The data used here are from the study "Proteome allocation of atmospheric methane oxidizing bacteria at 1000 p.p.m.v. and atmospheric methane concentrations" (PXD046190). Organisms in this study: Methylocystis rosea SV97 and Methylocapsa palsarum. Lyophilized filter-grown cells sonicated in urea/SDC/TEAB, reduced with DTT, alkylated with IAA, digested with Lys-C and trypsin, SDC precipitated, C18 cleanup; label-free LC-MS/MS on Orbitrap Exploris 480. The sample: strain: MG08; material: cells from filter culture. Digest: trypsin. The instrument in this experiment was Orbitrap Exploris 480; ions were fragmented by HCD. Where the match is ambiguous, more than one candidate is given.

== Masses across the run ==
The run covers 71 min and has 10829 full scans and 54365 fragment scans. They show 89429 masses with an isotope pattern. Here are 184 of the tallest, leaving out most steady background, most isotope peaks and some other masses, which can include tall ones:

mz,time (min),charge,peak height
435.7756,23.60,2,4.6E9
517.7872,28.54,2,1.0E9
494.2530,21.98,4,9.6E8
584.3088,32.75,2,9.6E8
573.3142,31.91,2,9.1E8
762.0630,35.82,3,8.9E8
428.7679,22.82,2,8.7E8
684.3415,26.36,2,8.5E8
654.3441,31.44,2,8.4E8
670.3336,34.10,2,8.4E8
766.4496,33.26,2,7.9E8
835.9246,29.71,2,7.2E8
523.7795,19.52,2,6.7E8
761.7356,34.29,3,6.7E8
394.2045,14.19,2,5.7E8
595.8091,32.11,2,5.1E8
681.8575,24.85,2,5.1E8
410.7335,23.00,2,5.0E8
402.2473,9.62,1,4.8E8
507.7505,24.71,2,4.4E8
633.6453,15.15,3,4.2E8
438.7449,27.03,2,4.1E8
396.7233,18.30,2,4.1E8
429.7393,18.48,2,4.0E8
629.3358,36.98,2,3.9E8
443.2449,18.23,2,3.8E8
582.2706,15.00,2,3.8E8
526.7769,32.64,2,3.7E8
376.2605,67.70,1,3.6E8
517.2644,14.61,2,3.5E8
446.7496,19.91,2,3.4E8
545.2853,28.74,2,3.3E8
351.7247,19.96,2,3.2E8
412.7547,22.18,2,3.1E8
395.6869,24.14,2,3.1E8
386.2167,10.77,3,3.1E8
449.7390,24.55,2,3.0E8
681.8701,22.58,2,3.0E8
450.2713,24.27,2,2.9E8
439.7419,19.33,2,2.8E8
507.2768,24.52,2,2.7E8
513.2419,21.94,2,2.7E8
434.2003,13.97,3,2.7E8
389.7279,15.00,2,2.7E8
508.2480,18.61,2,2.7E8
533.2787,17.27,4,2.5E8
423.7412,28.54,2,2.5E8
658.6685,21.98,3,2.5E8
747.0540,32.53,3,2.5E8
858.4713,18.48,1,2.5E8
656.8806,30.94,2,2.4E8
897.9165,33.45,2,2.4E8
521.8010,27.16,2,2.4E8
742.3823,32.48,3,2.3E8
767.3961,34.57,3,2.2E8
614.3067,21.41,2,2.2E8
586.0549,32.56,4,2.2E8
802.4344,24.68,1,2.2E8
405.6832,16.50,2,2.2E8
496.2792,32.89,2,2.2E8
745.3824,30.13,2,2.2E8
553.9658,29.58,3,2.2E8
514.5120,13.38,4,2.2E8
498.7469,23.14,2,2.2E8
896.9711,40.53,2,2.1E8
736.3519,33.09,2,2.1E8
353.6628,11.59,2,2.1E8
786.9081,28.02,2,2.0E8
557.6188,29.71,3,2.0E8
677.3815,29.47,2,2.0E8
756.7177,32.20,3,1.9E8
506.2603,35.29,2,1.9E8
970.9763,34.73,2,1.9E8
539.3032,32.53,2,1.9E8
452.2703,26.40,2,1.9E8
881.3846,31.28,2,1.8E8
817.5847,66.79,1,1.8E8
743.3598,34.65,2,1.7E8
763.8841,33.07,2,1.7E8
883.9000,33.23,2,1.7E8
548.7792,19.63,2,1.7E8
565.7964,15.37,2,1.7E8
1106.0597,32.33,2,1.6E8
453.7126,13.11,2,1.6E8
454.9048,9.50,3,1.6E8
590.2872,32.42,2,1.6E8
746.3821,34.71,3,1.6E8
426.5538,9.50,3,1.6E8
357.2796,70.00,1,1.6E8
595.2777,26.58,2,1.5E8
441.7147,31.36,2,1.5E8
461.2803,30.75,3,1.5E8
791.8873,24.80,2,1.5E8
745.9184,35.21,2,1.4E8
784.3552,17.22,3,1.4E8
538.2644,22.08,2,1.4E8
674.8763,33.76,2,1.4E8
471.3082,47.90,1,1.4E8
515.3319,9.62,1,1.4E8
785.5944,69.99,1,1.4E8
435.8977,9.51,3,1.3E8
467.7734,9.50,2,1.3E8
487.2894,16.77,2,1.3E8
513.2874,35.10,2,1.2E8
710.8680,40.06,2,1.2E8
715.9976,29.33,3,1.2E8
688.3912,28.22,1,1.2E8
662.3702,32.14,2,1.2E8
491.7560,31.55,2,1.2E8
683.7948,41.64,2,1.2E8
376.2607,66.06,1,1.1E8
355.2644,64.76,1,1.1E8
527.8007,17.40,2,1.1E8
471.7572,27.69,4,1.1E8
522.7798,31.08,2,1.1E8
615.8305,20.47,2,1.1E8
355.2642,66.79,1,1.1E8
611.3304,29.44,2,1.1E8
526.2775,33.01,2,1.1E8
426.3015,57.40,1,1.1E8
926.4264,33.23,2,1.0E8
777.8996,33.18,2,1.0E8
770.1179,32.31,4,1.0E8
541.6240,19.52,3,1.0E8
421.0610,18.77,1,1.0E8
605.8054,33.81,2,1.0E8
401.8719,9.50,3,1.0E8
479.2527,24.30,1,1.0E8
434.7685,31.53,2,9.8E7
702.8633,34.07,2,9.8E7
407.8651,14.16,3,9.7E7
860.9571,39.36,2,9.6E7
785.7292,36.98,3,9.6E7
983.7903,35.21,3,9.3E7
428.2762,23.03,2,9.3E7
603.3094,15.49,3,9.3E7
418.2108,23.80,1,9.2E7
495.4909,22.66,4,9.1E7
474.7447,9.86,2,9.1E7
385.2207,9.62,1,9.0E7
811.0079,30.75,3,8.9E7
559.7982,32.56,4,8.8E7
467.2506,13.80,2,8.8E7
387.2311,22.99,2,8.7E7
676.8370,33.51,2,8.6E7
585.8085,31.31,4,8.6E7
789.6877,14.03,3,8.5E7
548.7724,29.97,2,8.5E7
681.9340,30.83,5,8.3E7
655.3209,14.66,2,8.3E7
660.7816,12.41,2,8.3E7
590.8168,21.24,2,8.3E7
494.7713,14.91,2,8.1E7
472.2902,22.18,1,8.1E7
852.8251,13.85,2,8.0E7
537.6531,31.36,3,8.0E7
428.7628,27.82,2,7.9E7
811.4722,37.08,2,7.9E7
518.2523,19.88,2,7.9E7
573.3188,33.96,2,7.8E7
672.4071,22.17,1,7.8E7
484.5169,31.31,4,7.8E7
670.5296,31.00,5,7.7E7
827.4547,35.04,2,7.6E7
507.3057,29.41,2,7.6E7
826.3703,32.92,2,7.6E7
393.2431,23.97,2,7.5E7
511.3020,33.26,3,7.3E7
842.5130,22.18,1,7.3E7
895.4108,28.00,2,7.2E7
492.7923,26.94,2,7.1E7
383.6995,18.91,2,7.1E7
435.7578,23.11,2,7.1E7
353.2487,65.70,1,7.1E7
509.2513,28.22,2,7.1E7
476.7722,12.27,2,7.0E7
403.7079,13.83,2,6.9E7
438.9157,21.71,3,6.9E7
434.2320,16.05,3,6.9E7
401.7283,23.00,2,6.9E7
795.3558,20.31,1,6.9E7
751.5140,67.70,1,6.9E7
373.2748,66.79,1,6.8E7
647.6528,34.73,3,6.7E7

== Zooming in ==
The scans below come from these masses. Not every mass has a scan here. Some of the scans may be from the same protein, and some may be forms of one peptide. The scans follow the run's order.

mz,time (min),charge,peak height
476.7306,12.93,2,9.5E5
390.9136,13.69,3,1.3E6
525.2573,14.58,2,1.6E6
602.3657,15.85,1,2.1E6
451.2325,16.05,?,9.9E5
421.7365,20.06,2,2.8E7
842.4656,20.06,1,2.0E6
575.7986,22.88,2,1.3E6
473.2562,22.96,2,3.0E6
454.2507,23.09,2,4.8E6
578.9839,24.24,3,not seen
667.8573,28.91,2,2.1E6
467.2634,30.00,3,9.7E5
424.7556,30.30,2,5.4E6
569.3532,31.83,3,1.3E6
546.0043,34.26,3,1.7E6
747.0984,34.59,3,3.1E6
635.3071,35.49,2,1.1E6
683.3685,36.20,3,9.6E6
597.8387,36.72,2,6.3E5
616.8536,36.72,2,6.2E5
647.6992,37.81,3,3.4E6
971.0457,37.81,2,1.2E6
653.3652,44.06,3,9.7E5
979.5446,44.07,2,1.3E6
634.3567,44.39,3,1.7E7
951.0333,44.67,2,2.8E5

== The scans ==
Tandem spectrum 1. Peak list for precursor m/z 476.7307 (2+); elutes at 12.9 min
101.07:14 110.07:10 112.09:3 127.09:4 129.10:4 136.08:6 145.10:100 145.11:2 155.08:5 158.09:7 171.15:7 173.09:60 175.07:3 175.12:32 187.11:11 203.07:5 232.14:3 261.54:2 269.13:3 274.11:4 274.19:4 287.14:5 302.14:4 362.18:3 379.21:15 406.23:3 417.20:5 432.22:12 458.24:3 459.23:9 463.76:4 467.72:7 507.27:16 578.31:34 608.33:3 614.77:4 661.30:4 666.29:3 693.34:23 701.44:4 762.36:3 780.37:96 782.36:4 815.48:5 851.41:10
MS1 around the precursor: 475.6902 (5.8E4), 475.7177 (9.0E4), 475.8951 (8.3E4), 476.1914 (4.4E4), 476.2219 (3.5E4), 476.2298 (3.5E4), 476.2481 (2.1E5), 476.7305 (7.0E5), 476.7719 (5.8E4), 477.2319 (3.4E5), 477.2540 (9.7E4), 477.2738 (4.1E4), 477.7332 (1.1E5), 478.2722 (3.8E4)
Assignment: TASDAQFGR - 99%
Protein: ATP synthase subunit c (atpE, A0A1I3WBM8)
Fragment assignments: 101.07 (imm Q); 112.09 (imm R-NH3); 145.10 (a2); 155.08 (b2-H2O); 158.09 (y1-NH3); 173.09 (b2); 175.07 (int(SD-CO)); 175.12 (y1); 203.07 (int(SD)); 232.14 (y2); 274.11 (int(ASD)); 362.18 (y3-NH3); 379.21 (y3); 417.20 (y8-H2O++); 507.27 (y4); 578.31 (y5); 693.34 (y6); 762.36 (y7-H2O); 780.37 (y7); 851.41 (y8)

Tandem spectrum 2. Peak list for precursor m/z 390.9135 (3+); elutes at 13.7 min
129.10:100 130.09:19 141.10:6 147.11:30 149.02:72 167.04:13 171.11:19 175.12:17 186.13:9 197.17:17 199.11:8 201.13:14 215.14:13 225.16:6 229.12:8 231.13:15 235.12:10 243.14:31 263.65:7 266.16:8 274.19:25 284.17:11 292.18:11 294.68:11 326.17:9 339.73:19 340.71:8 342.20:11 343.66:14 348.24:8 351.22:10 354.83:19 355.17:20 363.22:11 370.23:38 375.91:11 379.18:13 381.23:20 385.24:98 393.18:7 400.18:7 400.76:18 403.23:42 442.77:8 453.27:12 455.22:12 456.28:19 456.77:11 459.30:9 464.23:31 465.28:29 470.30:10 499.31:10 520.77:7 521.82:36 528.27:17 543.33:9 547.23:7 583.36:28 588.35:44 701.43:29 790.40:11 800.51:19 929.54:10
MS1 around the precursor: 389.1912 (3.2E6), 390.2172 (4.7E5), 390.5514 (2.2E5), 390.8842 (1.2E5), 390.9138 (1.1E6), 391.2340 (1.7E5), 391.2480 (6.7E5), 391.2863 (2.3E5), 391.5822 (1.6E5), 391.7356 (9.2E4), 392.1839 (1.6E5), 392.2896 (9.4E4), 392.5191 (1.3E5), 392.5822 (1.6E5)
Assignment: KIEVIK(+57.02)EVR - 90%
Protein: Large ribosomal subunit protein bL12 (rplL, A0A1I3WW34)
Fragment assignments: 175.12 (y1); 225.16 (b2-NH3); 274.19 (y2); 294.68 (y4++); 342.20 (int(IEV)); 351.22 (y5++); 385.24 (p-NH3+++); 400.76 (y6++); 403.23 (y3); 453.27 (b4-NH3); 465.28 (y7++); 470.30 (b4); 521.82 (y8++); 588.35 (y4); 701.43 (y5); 800.51 (y6); 929.54 (y7)

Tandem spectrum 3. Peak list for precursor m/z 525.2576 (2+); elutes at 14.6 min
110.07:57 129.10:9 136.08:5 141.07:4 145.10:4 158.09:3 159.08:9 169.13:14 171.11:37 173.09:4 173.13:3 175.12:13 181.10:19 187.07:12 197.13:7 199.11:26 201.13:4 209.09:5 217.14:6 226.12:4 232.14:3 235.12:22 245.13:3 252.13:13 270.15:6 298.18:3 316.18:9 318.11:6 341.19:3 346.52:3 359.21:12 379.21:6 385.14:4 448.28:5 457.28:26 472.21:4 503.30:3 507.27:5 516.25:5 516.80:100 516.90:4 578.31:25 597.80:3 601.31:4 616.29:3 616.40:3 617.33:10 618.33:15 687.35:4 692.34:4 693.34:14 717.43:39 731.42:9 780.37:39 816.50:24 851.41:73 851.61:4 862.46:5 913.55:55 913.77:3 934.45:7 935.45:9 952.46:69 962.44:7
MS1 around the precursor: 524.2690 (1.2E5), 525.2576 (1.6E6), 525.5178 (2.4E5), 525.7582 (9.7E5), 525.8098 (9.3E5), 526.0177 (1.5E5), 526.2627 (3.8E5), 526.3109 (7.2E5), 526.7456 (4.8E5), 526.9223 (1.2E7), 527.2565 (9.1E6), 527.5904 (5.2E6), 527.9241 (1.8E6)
Relative to scan 1, the neutral mass is about 97.05 Da heavier. Recurring here: that scan's y1, y2, y3, y4, y5, y6, y7 and y8. Shifted by that mass: scan 1's b2 to 270.15 (b3 here).
Assignment: PTASDAQFGR - 99%
Protein: ATP synthase subunit c (atpE, A0A1I3WBM8)
Fragment assignments: 158.09 (y1-NH3); 171.11 (a2); 175.12 (y1); 181.10 (b2-H2O); 199.11 (b2); 232.14 (y2); 252.13 (b3-H2O); 270.15 (b3); 379.21 (y3); 472.21 (b5); 507.27 (y4); 516.25 (p-H2O++); 578.31 (y5); 693.34 (y6); 780.37 (y7); 851.41 (y8); 934.45 (y9-H2O); 952.46 (y9)

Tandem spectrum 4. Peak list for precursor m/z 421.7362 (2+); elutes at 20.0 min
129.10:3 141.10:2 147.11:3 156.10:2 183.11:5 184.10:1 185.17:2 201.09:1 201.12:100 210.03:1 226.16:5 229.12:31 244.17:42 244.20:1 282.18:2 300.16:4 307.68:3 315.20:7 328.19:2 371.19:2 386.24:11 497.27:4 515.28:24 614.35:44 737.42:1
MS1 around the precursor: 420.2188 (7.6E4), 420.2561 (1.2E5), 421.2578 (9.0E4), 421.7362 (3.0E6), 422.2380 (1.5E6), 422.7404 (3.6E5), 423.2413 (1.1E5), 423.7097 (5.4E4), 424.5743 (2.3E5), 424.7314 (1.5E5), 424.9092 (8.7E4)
Assignment: DLVEAAPK - 99%
Protein: Large ribosomal subunit protein bL12 (rplL, A0A1I3WW34)
Fragment assignments: 129.10 (y1-H2O); 147.11 (y1); 201.09 (int(EA)); 201.12 (a2); 226.16 (y2-H2O); 229.12 (b2); 244.17 (y2); 300.16 (int(VEA)); 307.68 (y6++); 315.20 (y3); 328.19 (b3); 371.19 (int(VEAA)); 386.24 (y4); 497.27 (y5-H2O); 515.28 (y5); 614.35 (y6)

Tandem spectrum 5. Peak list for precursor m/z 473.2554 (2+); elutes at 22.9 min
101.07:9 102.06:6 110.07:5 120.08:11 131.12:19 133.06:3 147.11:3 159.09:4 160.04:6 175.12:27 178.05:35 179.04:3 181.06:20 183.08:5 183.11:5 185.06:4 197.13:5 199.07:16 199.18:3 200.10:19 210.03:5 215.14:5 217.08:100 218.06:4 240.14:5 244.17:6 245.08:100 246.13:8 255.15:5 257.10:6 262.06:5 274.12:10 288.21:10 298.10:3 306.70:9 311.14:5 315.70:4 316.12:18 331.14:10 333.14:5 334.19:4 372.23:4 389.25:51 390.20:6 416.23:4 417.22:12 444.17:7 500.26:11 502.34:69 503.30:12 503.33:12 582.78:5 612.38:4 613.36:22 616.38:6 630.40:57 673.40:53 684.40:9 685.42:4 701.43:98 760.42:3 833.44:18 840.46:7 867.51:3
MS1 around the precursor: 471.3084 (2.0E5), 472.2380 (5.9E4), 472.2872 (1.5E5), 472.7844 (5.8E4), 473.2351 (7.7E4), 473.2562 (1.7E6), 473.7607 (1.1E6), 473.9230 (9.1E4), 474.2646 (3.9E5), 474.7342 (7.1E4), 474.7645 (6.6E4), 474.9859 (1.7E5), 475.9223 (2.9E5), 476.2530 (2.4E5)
Assignment: DEAQITLR - 99%
Protein: Aspartokinase (SAMN05444581_109133, A0A1I4A7L8)
Fragment assignments: 101.07 (imm Q); 102.06 (imm E); 175.12 (y1); 197.13 (int(IT-H2O)); 200.10 (int(AQ)); 215.14 (int(IT)); 217.08 (a2); 245.08 (b2); 288.21 (y2); 298.10 (b3-H2O); 306.70 (y5-H2O++); 315.70 (y5++); 316.12 (b3); 372.23 (y3-NH3); 389.25 (y3); 444.17 (b4); 502.34 (y4); 612.38 (y5-H2O); 630.40 (y5); 684.40 (y6-NH3); 701.43 (y6)

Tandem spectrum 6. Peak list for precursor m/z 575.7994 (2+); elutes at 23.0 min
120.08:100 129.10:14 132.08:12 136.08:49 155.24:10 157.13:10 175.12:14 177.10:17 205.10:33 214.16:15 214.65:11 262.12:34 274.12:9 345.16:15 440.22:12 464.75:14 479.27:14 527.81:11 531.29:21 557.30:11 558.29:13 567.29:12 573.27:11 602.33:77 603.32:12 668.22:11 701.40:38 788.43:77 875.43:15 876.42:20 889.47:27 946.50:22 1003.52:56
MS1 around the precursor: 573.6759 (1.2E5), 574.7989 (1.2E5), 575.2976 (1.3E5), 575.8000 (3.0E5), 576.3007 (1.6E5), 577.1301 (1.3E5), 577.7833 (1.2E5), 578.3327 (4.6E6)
Assignment: FGGTSVANIER - 99%
Protein: Aspartokinase (SAMN05444581_109133, A0A1I4A7L8)
Fragment assignments: 120.08 (imm F); 175.12 (y1); 177.10 (a2); 205.10 (b2); 262.12 (b3); 345.16 (b4-H2O); 464.75 (y9-H2O++); 531.29 (y4); 567.29 (p-NH3++); 602.33 (y5); 701.40 (y6); 788.43 (y7); 946.50 (y9); 1003.52 (y10)

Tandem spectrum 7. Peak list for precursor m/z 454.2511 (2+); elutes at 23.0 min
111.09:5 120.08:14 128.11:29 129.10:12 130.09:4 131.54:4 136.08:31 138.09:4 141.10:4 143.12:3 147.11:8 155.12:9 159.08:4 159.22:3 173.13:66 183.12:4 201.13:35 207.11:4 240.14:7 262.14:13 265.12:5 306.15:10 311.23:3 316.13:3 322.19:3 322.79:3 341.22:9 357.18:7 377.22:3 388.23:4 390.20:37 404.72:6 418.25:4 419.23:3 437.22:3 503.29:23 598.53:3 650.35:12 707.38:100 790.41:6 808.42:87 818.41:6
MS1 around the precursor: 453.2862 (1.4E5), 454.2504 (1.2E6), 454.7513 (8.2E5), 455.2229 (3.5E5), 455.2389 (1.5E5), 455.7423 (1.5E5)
Assignment: VTGFLGADK - 99%
Protein: Transcription termination/antitermination protein NusG (nusG, A0A1I3WYD9)
Fragment assignments: 120.08 (imm F); 129.10 (y1-H2O); 130.09 (y1-NH3); 147.11 (y1); 159.08 (int(TG)); 173.13 (a2); 183.12 (b2-H2O); 201.13 (b2); 240.14 (b3-H2O); 262.14 (y2); 306.15 (int(TGF)); 357.18 (int(LGAD)); 390.20 (y4); 404.72 (y8++); 419.23 (int(TGFL)); 503.29 (y5); 650.35 (y6); 707.38 (y7); 790.41 (y8-H2O); 808.42 (y8)

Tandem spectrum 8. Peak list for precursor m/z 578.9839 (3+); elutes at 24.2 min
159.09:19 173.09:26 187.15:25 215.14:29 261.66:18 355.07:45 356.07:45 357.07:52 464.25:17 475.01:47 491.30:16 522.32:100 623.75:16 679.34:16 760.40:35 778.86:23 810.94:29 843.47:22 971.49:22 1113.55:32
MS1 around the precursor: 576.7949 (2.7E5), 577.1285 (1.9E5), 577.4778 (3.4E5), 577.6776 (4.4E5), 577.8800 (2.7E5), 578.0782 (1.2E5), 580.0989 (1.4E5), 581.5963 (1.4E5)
Assignment: ITVDRDEAAAAVPHIR isolated at M+1 - 90%
Protein: 4-hydroxy-3-methylbut-2-en-1-yl diphosphate synthase (flavodoxin) (ispG, A0A1I3WTH1)
Fragment assignments: 187.15 (a2); 215.14 (b2); 261.66 (y4++); 522.32 (y4); 760.40 (y14++); 810.94 (y15++); 971.49 (b9); 1113.55 (b11)

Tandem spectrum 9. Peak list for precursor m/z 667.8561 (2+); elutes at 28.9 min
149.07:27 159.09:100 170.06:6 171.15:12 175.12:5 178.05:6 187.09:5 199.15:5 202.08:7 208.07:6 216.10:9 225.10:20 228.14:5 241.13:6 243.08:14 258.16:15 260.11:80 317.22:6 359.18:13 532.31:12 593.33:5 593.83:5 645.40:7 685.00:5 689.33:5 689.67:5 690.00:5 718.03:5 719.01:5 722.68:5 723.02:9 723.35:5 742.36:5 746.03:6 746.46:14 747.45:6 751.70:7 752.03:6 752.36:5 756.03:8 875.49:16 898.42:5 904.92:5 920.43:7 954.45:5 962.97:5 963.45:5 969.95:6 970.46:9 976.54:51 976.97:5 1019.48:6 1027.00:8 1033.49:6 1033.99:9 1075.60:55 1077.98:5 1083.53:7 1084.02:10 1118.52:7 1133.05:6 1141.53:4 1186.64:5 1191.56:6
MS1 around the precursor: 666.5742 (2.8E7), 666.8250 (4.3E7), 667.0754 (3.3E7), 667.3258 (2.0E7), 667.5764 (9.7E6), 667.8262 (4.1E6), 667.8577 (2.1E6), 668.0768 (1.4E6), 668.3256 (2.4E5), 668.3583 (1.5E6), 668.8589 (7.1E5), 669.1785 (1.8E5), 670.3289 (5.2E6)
Assignment: MQVTETLSQGLK - 99%
Protein: Trigger factor (tig, A0A1I3X1X6)
Fragment assignments: 243.08 (b2-NH3); 260.11 (b2); 317.22 (y3); 359.18 (b3); 532.31 (y5); 593.33 (y11-H2O++); 593.83 (y11-H2O++ M+1); 645.40 (y6); 875.49 (y8); 976.54 (y9); 1075.60 (y10); 1186.64 (y11-NH3)

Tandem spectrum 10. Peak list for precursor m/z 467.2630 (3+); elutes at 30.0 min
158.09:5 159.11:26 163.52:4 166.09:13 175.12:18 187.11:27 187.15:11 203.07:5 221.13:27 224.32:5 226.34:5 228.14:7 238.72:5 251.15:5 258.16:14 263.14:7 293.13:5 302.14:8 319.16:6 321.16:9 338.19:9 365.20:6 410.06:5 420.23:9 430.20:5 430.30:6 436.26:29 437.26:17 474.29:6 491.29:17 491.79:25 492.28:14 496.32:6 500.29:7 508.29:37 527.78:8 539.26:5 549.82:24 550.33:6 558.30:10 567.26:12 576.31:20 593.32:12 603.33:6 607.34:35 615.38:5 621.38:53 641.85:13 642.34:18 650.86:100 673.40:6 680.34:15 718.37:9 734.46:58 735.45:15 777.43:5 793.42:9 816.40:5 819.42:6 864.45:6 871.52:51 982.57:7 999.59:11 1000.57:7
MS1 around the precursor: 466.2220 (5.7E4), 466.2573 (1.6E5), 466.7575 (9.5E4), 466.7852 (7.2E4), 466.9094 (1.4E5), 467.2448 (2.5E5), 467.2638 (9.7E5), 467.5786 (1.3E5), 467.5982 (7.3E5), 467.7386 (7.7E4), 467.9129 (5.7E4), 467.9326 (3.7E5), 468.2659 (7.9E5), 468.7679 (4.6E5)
Assignment: VSN(+0.98)VQHLIAVYR - 99%
Protein: 4-hydroxy-3-methylbut-2-en-1-yl diphosphate synthase (flavodoxin) (ispG, A0A1I3WTH1)
Fragment assignments: 158.09 (y1-NH3); 159.11 (a2); 175.12 (y1); 187.11 (b2); 203.07 (int(SN(+0.98))); 228.14 (int(VQ)); 251.15 (int(HL)); 263.14 (int(VY)); 302.14 (b3); 321.16 (y2-NH3); 338.19 (y2); 365.20 (int(VQH)); 420.23 (y3-NH3); 430.20 (int(SN(+0.98)VQ)); 436.26 (y7++); 437.26 (y3); 500.29 (y8++); 508.29 (y4); 549.82 (y9++); 607.34 (y10++); 621.38 (y5); 641.85 (y11-H2O++); 642.34 (y11-NH3++); 650.86 (y11++); 734.46 (y6); 871.52 (y7); 999.59 (y8)

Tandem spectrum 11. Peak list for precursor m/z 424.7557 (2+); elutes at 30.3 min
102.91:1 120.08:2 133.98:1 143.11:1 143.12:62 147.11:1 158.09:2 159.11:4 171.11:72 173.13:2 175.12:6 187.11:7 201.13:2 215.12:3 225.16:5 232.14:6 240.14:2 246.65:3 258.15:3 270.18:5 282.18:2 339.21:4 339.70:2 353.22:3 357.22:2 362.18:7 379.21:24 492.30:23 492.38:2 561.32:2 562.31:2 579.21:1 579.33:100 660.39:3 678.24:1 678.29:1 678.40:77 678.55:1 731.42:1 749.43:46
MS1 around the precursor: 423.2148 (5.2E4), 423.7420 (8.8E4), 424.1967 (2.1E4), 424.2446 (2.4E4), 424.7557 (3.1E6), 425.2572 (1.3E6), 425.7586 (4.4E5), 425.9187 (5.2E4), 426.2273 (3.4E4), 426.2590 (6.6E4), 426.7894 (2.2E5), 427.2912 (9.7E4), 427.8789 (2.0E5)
Assignment: VAVSIFGR - 99%
Protein: Transcription termination/antitermination protein NusG (nusG, A0A1I3WYD9)
Fragment assignments: 120.08 (imm F); 143.12 (a2); 158.09 (y1-NH3); 159.11 (int(VS-CO)); 171.11 (b2); 173.13 (int(SI-CO)); 175.12 (y1); 187.11 (int(VS)); 201.13 (int(SI)); 215.12 (y2-NH3); 232.14 (y2); 240.14 (int(AVS-H2O)); 246.65 (y4++); 258.15 (int(AVS)); 270.18 (b3); 339.21 (b4-H2O); 339.70 (y6++); 357.22 (b4); 362.18 (y3-NH3); 379.21 (y3); 492.30 (y4); 561.32 (y5-H2O); 562.31 (y5-NH3); 579.33 (y5); 660.39 (y6-H2O); 678.40 (y6); 731.42 (y7-H2O); 749.43 (y7)

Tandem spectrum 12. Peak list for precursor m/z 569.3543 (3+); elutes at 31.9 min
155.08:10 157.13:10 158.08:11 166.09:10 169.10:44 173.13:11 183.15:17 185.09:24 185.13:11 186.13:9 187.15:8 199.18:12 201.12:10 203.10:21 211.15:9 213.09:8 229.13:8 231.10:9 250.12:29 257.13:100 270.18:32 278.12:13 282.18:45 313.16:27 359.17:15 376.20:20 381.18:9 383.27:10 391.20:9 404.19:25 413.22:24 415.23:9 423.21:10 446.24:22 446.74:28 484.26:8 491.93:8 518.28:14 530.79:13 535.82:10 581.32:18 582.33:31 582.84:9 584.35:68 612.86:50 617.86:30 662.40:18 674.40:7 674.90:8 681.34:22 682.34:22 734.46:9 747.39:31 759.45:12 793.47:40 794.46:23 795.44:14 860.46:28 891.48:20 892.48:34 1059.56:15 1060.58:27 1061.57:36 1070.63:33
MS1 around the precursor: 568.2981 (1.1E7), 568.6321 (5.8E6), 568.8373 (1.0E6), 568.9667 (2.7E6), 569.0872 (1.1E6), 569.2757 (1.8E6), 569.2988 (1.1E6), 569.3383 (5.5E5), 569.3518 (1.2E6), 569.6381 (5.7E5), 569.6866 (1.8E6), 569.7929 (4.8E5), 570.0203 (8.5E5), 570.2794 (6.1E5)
Assignment: GVLLVGPPGTGK(+57.02)TLLAR - 35%
Protein: ATP-dependent zinc metalloprotease FtsH (ftsH, A0ABX6EL34, Methylocystis rosea), if the peptide is right
Fragment assignments: 229.13 (y2-NH3); 270.18 (b3); 383.27 (b4); 535.82 (y10++); 584.35 (y11++); 612.86 (y12++); 617.86 (b13++); 662.40 (y13++); 1070.63 (y10)

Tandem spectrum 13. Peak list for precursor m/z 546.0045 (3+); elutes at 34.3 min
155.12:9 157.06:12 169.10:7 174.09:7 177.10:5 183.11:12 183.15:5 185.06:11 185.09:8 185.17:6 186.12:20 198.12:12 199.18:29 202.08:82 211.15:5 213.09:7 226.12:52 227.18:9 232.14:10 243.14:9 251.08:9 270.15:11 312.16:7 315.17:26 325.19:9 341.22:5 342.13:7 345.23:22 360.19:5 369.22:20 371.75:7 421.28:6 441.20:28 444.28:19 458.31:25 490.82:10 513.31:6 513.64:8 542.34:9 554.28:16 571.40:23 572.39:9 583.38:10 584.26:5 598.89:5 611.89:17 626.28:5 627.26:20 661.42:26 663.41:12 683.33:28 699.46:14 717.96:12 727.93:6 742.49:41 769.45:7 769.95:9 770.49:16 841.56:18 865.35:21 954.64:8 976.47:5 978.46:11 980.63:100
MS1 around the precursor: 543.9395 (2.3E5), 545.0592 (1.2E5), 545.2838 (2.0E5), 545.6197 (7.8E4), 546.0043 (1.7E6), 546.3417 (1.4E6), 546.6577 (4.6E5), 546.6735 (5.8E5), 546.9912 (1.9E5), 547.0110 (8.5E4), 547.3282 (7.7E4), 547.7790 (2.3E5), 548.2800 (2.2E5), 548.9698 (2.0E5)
Assignment: SNLVGK(+57.02)PIAQLLLGR - 90%
Protein: Bifunctional protein FolD (folD, A0A1I3W727)
Fragment assignments: 174.09 (a2); 183.15 (int(PI-CO)); 185.06 (b2-NH3); 199.18 (int(LL-CO)); 202.08 (b2); 211.15 (int(PI)); 227.18 (int(LL)); 232.14 (y2); 315.17 (b3); 345.23 (y3); 458.31 (y4); 490.82 (y9++); 571.40 (y5); 583.38 (y10++); 611.89 (y11++); 661.42 (y12++); 699.46 (y6); 717.96 (y13++); 770.49 (y7); 980.63 (y9)

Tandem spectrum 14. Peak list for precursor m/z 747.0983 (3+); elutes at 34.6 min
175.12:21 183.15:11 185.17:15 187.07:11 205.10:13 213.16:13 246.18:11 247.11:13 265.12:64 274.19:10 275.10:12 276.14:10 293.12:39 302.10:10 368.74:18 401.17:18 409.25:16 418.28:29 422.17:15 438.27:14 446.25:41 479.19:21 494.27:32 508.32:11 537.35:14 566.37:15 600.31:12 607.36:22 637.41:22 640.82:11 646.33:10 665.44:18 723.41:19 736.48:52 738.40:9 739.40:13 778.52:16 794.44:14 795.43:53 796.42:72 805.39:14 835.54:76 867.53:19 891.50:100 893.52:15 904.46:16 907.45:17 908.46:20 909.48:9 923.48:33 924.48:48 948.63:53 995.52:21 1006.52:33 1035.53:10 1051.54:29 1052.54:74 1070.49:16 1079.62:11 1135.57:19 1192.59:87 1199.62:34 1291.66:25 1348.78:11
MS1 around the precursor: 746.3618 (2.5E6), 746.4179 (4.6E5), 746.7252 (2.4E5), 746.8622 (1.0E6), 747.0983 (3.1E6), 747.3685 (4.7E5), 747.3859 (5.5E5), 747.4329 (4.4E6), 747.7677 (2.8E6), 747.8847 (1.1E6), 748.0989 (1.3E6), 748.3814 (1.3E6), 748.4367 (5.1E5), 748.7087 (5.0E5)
Assignment: GLKPGLAVVLVGEDPASQVYVK - 99%
Protein: Bifunctional protein FolD (folD, A0A1I3W727)
Fragment assignments: 185.17 (int(VL-CO)); 187.07 (int(GE)); 213.16 (int(VL)); 246.18 (y2); 302.10 (int(GED)); 368.74 (b8++); 401.17 (int(VGED)); 409.25 (y3); 418.28 (b9++); 438.27 (int(PGLAV)); 446.25 (y8++); 508.32 (y4); 537.35 (int(PGLAVV)); 566.37 (b6); 637.41 (b7); 646.33 (y12++); 723.41 (y6); 736.48 (b8); 794.44 (y7); 835.54 (b9); 891.50 (y8); 948.63 (b10); 1006.52 (y9); 1135.57 (y10); 1192.59 (y11); 1291.66 (y12)

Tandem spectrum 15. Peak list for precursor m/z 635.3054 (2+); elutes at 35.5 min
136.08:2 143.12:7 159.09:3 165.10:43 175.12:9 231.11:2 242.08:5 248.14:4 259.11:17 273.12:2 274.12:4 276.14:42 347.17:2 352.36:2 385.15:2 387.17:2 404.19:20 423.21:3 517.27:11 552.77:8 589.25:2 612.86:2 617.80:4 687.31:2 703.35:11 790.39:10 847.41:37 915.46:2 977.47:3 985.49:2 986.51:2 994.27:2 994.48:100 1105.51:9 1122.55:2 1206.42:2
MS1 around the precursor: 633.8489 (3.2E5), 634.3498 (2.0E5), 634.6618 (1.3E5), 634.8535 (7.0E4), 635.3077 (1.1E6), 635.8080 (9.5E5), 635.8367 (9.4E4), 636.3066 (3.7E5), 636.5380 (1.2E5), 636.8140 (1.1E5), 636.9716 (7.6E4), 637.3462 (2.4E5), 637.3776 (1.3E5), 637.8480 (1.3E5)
Assignment: FQFGSWIGGDR - 99%
Protein: Phosphoenolpyruvate carboxylase (SAMN05444581_10181, A0A1I3VST4)
Fragment assignments: 159.09 (imm W); 175.12 (y1); 248.14 (a2); 259.11 (b2-NH3); 273.12 (y2-NH3); 274.12 (int(SW)); 276.14 (b2); 347.17 (y3); 387.17 (y4-NH3); 404.19 (y4); 423.21 (b3); 517.27 (y5); 552.77 (y10-H2O++); 703.35 (y6); 790.39 (y7); 847.41 (y8); 994.48 (y9); 1105.51 (y10-NH3)

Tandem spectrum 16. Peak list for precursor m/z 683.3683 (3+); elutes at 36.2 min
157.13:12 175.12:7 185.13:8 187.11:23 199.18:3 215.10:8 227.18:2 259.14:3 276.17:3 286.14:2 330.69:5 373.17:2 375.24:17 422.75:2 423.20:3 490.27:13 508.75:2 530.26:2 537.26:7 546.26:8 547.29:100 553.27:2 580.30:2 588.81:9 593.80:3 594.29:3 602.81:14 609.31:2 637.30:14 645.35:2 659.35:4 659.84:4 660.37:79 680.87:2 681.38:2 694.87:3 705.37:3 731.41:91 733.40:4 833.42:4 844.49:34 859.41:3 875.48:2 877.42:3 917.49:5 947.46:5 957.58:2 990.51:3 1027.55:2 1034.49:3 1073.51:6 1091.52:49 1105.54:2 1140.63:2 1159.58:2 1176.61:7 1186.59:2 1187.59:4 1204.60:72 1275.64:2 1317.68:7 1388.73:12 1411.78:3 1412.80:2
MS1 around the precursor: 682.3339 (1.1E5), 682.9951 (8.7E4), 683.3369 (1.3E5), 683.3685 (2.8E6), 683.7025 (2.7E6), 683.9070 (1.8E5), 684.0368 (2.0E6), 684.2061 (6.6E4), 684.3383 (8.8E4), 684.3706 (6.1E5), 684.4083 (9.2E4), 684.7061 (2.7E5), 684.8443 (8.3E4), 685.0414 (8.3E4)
Assignment: unassigned

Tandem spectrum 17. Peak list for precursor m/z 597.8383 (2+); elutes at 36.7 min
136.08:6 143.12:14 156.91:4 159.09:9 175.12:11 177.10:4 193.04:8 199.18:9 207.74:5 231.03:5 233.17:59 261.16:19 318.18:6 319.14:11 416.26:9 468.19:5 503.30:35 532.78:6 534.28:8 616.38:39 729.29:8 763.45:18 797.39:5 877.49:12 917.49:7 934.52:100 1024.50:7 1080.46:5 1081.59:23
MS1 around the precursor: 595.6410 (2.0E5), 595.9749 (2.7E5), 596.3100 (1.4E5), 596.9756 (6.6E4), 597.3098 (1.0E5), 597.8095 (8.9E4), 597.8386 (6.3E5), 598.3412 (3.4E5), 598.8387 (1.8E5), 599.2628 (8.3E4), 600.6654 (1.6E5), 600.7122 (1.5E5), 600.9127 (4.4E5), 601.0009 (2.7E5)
Assignment: IFGNFLSGALR - 99%
Protein: ATP synthase subunit c (atpE, A0A1I3WBM8)
Fragment assignments: 175.12 (y1); 233.17 (a2); 261.16 (b2); 318.18 (b3); 319.14 (int(FGN)); 416.26 (y4); 503.30 (y5); 532.78 (y10-NH3++); 616.38 (y6); 763.45 (y7); 877.49 (y8); 917.49 (y9-NH3); 934.52 (y9); 1081.59 (y10)

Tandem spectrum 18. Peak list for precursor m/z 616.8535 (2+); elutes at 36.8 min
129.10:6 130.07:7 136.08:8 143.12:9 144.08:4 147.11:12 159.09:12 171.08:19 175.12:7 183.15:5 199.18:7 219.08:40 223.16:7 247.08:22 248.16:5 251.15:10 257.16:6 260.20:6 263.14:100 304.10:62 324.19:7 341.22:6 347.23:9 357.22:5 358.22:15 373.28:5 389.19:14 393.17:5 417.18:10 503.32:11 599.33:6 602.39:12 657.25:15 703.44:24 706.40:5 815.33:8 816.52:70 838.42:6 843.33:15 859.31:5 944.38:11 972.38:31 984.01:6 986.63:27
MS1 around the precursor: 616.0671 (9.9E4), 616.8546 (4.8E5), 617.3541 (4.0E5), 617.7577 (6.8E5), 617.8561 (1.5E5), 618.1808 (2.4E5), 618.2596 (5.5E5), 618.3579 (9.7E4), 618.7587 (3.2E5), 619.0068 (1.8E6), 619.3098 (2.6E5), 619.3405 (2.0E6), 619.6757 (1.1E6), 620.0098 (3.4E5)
Assignment: DMGILTVGVVTK - 99%
Protein: Cell division protein FtsZ (ftsZ, A0A1I4BJV8)
Fragment assignments: 129.10 (y1-H2O); 147.11 (y1); 219.08 (a2); 247.08 (b2); 248.16 (y2); 304.10 (b3); 347.23 (y3); 357.22 (int(TVGV)); 389.19 (a4); 417.18 (b4); 503.32 (y5); 602.39 (y6); 703.44 (y7); 816.52 (y8); 986.63 (y10)

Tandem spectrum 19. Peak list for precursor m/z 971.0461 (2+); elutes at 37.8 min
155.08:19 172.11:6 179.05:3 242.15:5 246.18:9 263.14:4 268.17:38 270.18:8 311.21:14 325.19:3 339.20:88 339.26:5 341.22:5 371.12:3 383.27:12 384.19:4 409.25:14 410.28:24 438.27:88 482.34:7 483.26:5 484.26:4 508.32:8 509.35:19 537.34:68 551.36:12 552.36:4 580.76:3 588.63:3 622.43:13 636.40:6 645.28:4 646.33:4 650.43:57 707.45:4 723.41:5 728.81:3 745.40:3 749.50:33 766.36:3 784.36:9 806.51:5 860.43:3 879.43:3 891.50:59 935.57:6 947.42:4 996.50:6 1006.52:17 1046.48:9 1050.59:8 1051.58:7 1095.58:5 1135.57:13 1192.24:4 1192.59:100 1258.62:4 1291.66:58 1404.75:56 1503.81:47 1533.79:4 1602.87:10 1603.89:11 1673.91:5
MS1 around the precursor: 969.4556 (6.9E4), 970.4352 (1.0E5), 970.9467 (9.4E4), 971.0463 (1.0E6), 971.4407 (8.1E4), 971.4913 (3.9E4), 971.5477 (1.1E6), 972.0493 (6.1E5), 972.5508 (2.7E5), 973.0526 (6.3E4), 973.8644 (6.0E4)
Against scan 14, the neutral mass is about 298.20 Da lighter. Recurring here: that scan's y3, y4, y6, y8, y9, y10, y11 and y12. Moved by the same mass: that scan's b6 to 268.17 (b3 here), b9 to 537.34 (b6 here), b10 to 650.43 (b7 here).
Assignment: PGLAVVLVGEDPASQVYVK - 99%
Protein: Bifunctional protein FolD (folD, A0A1I3W727)
Fragment assignments: 155.08 (b2); 242.15 (int(GLA)); 246.18 (y2); 263.14 (int(VY)); 268.17 (b3); 270.18 (int(AVV)); 311.21 (a4); 339.20 (b4); 341.22 (int(GLAV)); 383.27 (int(LAVV)); 384.19 (int(PASQ)); 409.25 (y3); 410.28 (a5); 438.27 (b5); 483.26 (int(PASQV)); 508.32 (y4); 509.35 (a6); 537.34 (b6); 622.43 (a7); 646.33 (int(PASQVY)); 650.43 (b7); 723.41 (y6); 749.50 (b8); 806.51 (b9); 891.50 (y8); 935.57 (b10); 1006.52 (y9); 1050.59 (b11); 1135.57 (y10); 1192.59 (y11); 1291.66 (y12); 1404.75 (y13); 1503.81 (y14); 1602.87 (y15); 1673.91 (y16)

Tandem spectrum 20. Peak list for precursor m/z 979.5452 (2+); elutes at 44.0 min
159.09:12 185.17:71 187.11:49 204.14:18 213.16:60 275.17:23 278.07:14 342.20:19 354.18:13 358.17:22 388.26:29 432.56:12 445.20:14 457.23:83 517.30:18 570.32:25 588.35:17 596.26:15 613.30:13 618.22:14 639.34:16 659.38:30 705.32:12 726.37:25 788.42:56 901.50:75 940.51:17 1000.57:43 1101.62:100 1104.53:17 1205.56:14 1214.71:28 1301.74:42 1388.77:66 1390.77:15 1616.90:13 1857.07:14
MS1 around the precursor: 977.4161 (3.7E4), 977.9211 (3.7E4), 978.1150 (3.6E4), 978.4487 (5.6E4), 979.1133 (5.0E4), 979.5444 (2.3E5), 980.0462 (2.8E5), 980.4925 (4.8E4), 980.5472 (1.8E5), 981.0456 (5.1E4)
Assignment: unassigned

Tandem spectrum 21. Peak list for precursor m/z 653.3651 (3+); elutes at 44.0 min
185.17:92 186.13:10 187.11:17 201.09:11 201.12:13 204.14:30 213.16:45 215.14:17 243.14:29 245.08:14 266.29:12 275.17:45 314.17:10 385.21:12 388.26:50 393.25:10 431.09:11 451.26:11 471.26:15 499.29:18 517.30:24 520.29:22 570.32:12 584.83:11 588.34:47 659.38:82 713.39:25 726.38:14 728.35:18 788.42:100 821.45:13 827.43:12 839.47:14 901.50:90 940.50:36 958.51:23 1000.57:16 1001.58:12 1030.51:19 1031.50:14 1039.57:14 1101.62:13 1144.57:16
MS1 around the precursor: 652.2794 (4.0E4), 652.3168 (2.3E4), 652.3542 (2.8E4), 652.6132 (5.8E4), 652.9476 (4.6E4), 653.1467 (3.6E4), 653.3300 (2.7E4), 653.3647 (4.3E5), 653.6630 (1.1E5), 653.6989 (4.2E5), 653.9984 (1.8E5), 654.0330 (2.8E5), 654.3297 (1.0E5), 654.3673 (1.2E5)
Assignment: none found

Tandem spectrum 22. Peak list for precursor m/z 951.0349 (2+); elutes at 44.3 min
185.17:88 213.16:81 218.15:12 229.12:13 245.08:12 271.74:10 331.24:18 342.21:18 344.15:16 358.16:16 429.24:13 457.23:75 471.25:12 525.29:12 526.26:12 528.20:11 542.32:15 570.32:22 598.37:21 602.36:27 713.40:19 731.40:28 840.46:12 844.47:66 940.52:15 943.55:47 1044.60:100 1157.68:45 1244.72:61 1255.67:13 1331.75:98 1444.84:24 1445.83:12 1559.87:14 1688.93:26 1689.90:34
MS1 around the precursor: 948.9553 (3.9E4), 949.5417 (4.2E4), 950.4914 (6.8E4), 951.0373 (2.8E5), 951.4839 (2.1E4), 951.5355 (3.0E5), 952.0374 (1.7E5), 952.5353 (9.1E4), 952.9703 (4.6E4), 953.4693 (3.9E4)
Assignment: IVEDLSSLTVLEAAELAK - 99%
Protein: Large ribosomal subunit protein bL12 (rplL, A0A1I3WW34)
Fragment assignments: 185.17 (a2); 213.16 (b2); 218.15 (y2); 229.12 (int(VE)); 245.08 (int(ED)); 331.24 (y3); 342.21 (b3); 344.15 (int(VED)); 358.16 (int(EDL)); 457.23 (b4); 542.32 (a5); 570.32 (b5); 602.36 (y6); 731.40 (y7); 844.47 (y8); 943.55 (y9); 1044.60 (y10); 1157.68 (y11); 1244.72 (y12); 1331.75 (y13); 1444.84 (y14); 1559.87 (y15)

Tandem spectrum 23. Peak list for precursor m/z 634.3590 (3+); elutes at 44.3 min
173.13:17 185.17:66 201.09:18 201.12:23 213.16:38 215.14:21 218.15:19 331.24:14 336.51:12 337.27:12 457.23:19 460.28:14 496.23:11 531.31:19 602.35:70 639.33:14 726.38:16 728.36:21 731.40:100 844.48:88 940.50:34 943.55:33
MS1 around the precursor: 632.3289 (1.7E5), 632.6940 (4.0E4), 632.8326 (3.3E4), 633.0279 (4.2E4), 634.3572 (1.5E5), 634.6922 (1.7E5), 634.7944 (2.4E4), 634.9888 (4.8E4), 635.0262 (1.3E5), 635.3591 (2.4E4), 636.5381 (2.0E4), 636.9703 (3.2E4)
The same neutral mass as scan 22, in a different charge state and at about the same time. Recurring here: that scan's b2, b4, y2, y3, y6, y7, y8 and y9.
Assignment: IVEDLSSLTVLEAAELAK - 99%
Protein: Large ribosomal subunit protein bL12 (rplL, A0A1I3WW34)
Fragment assignments: 185.17 (a2); 201.09 (int(EA)); 201.12 (y2-NH3); 213.16 (b2); 215.14 (int(LT)); 218.15 (y2); 331.24 (y3); 457.23 (b4); 460.28 (y4); 531.31 (y5); 602.35 (y6); 731.40 (y7); 844.48 (y8); 940.50 (b9-H2O); 943.55 (y9)

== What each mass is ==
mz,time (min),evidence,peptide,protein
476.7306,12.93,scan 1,TASDAQFGR,atpE
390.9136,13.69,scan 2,KIEVIK(+57.02)EVR,rplL
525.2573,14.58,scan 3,PTASDAQFGR,atpE
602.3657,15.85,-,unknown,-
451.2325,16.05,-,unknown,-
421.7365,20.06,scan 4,DLVEAAPK,rplL
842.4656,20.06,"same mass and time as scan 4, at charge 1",DLVEAAPK,rplL
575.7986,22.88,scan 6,FGGTSVANIER,Aspartokinase (A0A1I4A7L8)
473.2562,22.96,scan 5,DEAQITLR,Aspartokinase (A0A1I4A7L8)
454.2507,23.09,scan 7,VTGFLGADK,nusG
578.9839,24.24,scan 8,ITVDRDEAAAAVPHIR isolated at M+1,ispG
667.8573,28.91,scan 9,MQVTETLSQGLK,tig
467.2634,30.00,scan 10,VSN(+0.98)VQHLIAVYR,ispG
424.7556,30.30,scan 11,VAVSIFGR,nusG
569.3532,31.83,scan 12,GVLLVGPPGTGK(+57.02)TLLAR (only a guess),"ftsH, if the peptide is right"
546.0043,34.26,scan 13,SNLVGK(+57.02)PIAQLLLGR,folD
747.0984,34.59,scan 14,GLKPGLAVVLVGEDPASQVYVK,folD
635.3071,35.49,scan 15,FQFGSWIGGDR,Phosphoenolpyruvate carboxylase (A0A1I3VST4)
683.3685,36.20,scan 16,unknown,-
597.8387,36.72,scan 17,IFGNFLSGALR,atpE
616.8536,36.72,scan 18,DMGILTVGVVTK,ftsZ
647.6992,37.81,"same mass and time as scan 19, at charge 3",PGLAVVLVGEDPASQVYVK,folD
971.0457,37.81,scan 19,PGLAVVLVGEDPASQVYVK,folD
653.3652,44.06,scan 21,unknown,-
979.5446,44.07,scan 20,unknown,-
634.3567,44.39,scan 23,IVEDLSSLTVLEAAELAK,rplL
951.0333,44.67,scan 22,IVEDLSSLTVLEAAELAK,rplL

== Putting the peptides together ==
- Scans 1, 3 and 17: 3 peptides of ATP synthase subunit c (atpE, A0A1I3WBM8). These scans cover residues 28-38 and 40-49 of its 75 residues.
- Scans 2, 4, 22 and 23: 3 peptides of Large ribosomal subunit protein bL12 (rplL, A0A1I3WW34). These scans cover residues 7-24, 70-78 and 90-97 of its 125 residues.
- Scans 5 and 6: 2 peptides of Aspartokinase (SAMN05444581_109133, A0A1I4A7L8). These scans cover residues 8-18 and 266-273 of its 412 residues.
- Scans 7 and 11: 2 peptides of Transcription termination/antitermination protein NusG (nusG, A0A1I3WYD9). These scans cover residues 97-105 and 167-174 of its 188 residues.
- Scans 8 and 10: 2 peptides of 4-hydroxy-3-methylbut-2-en-1-yl diphosphate synthase (flavodoxin) (ispG, A0A1I3WTH1). These scans cover residues 80-95 and 228-239 of its 432 residues.
- Scans 13, 14 and 19: 3 peptides of Bifunctional protein FolD (folD, A0A1I3W727). These scans cover residues 49-70 and 192-206 of its 322 residues.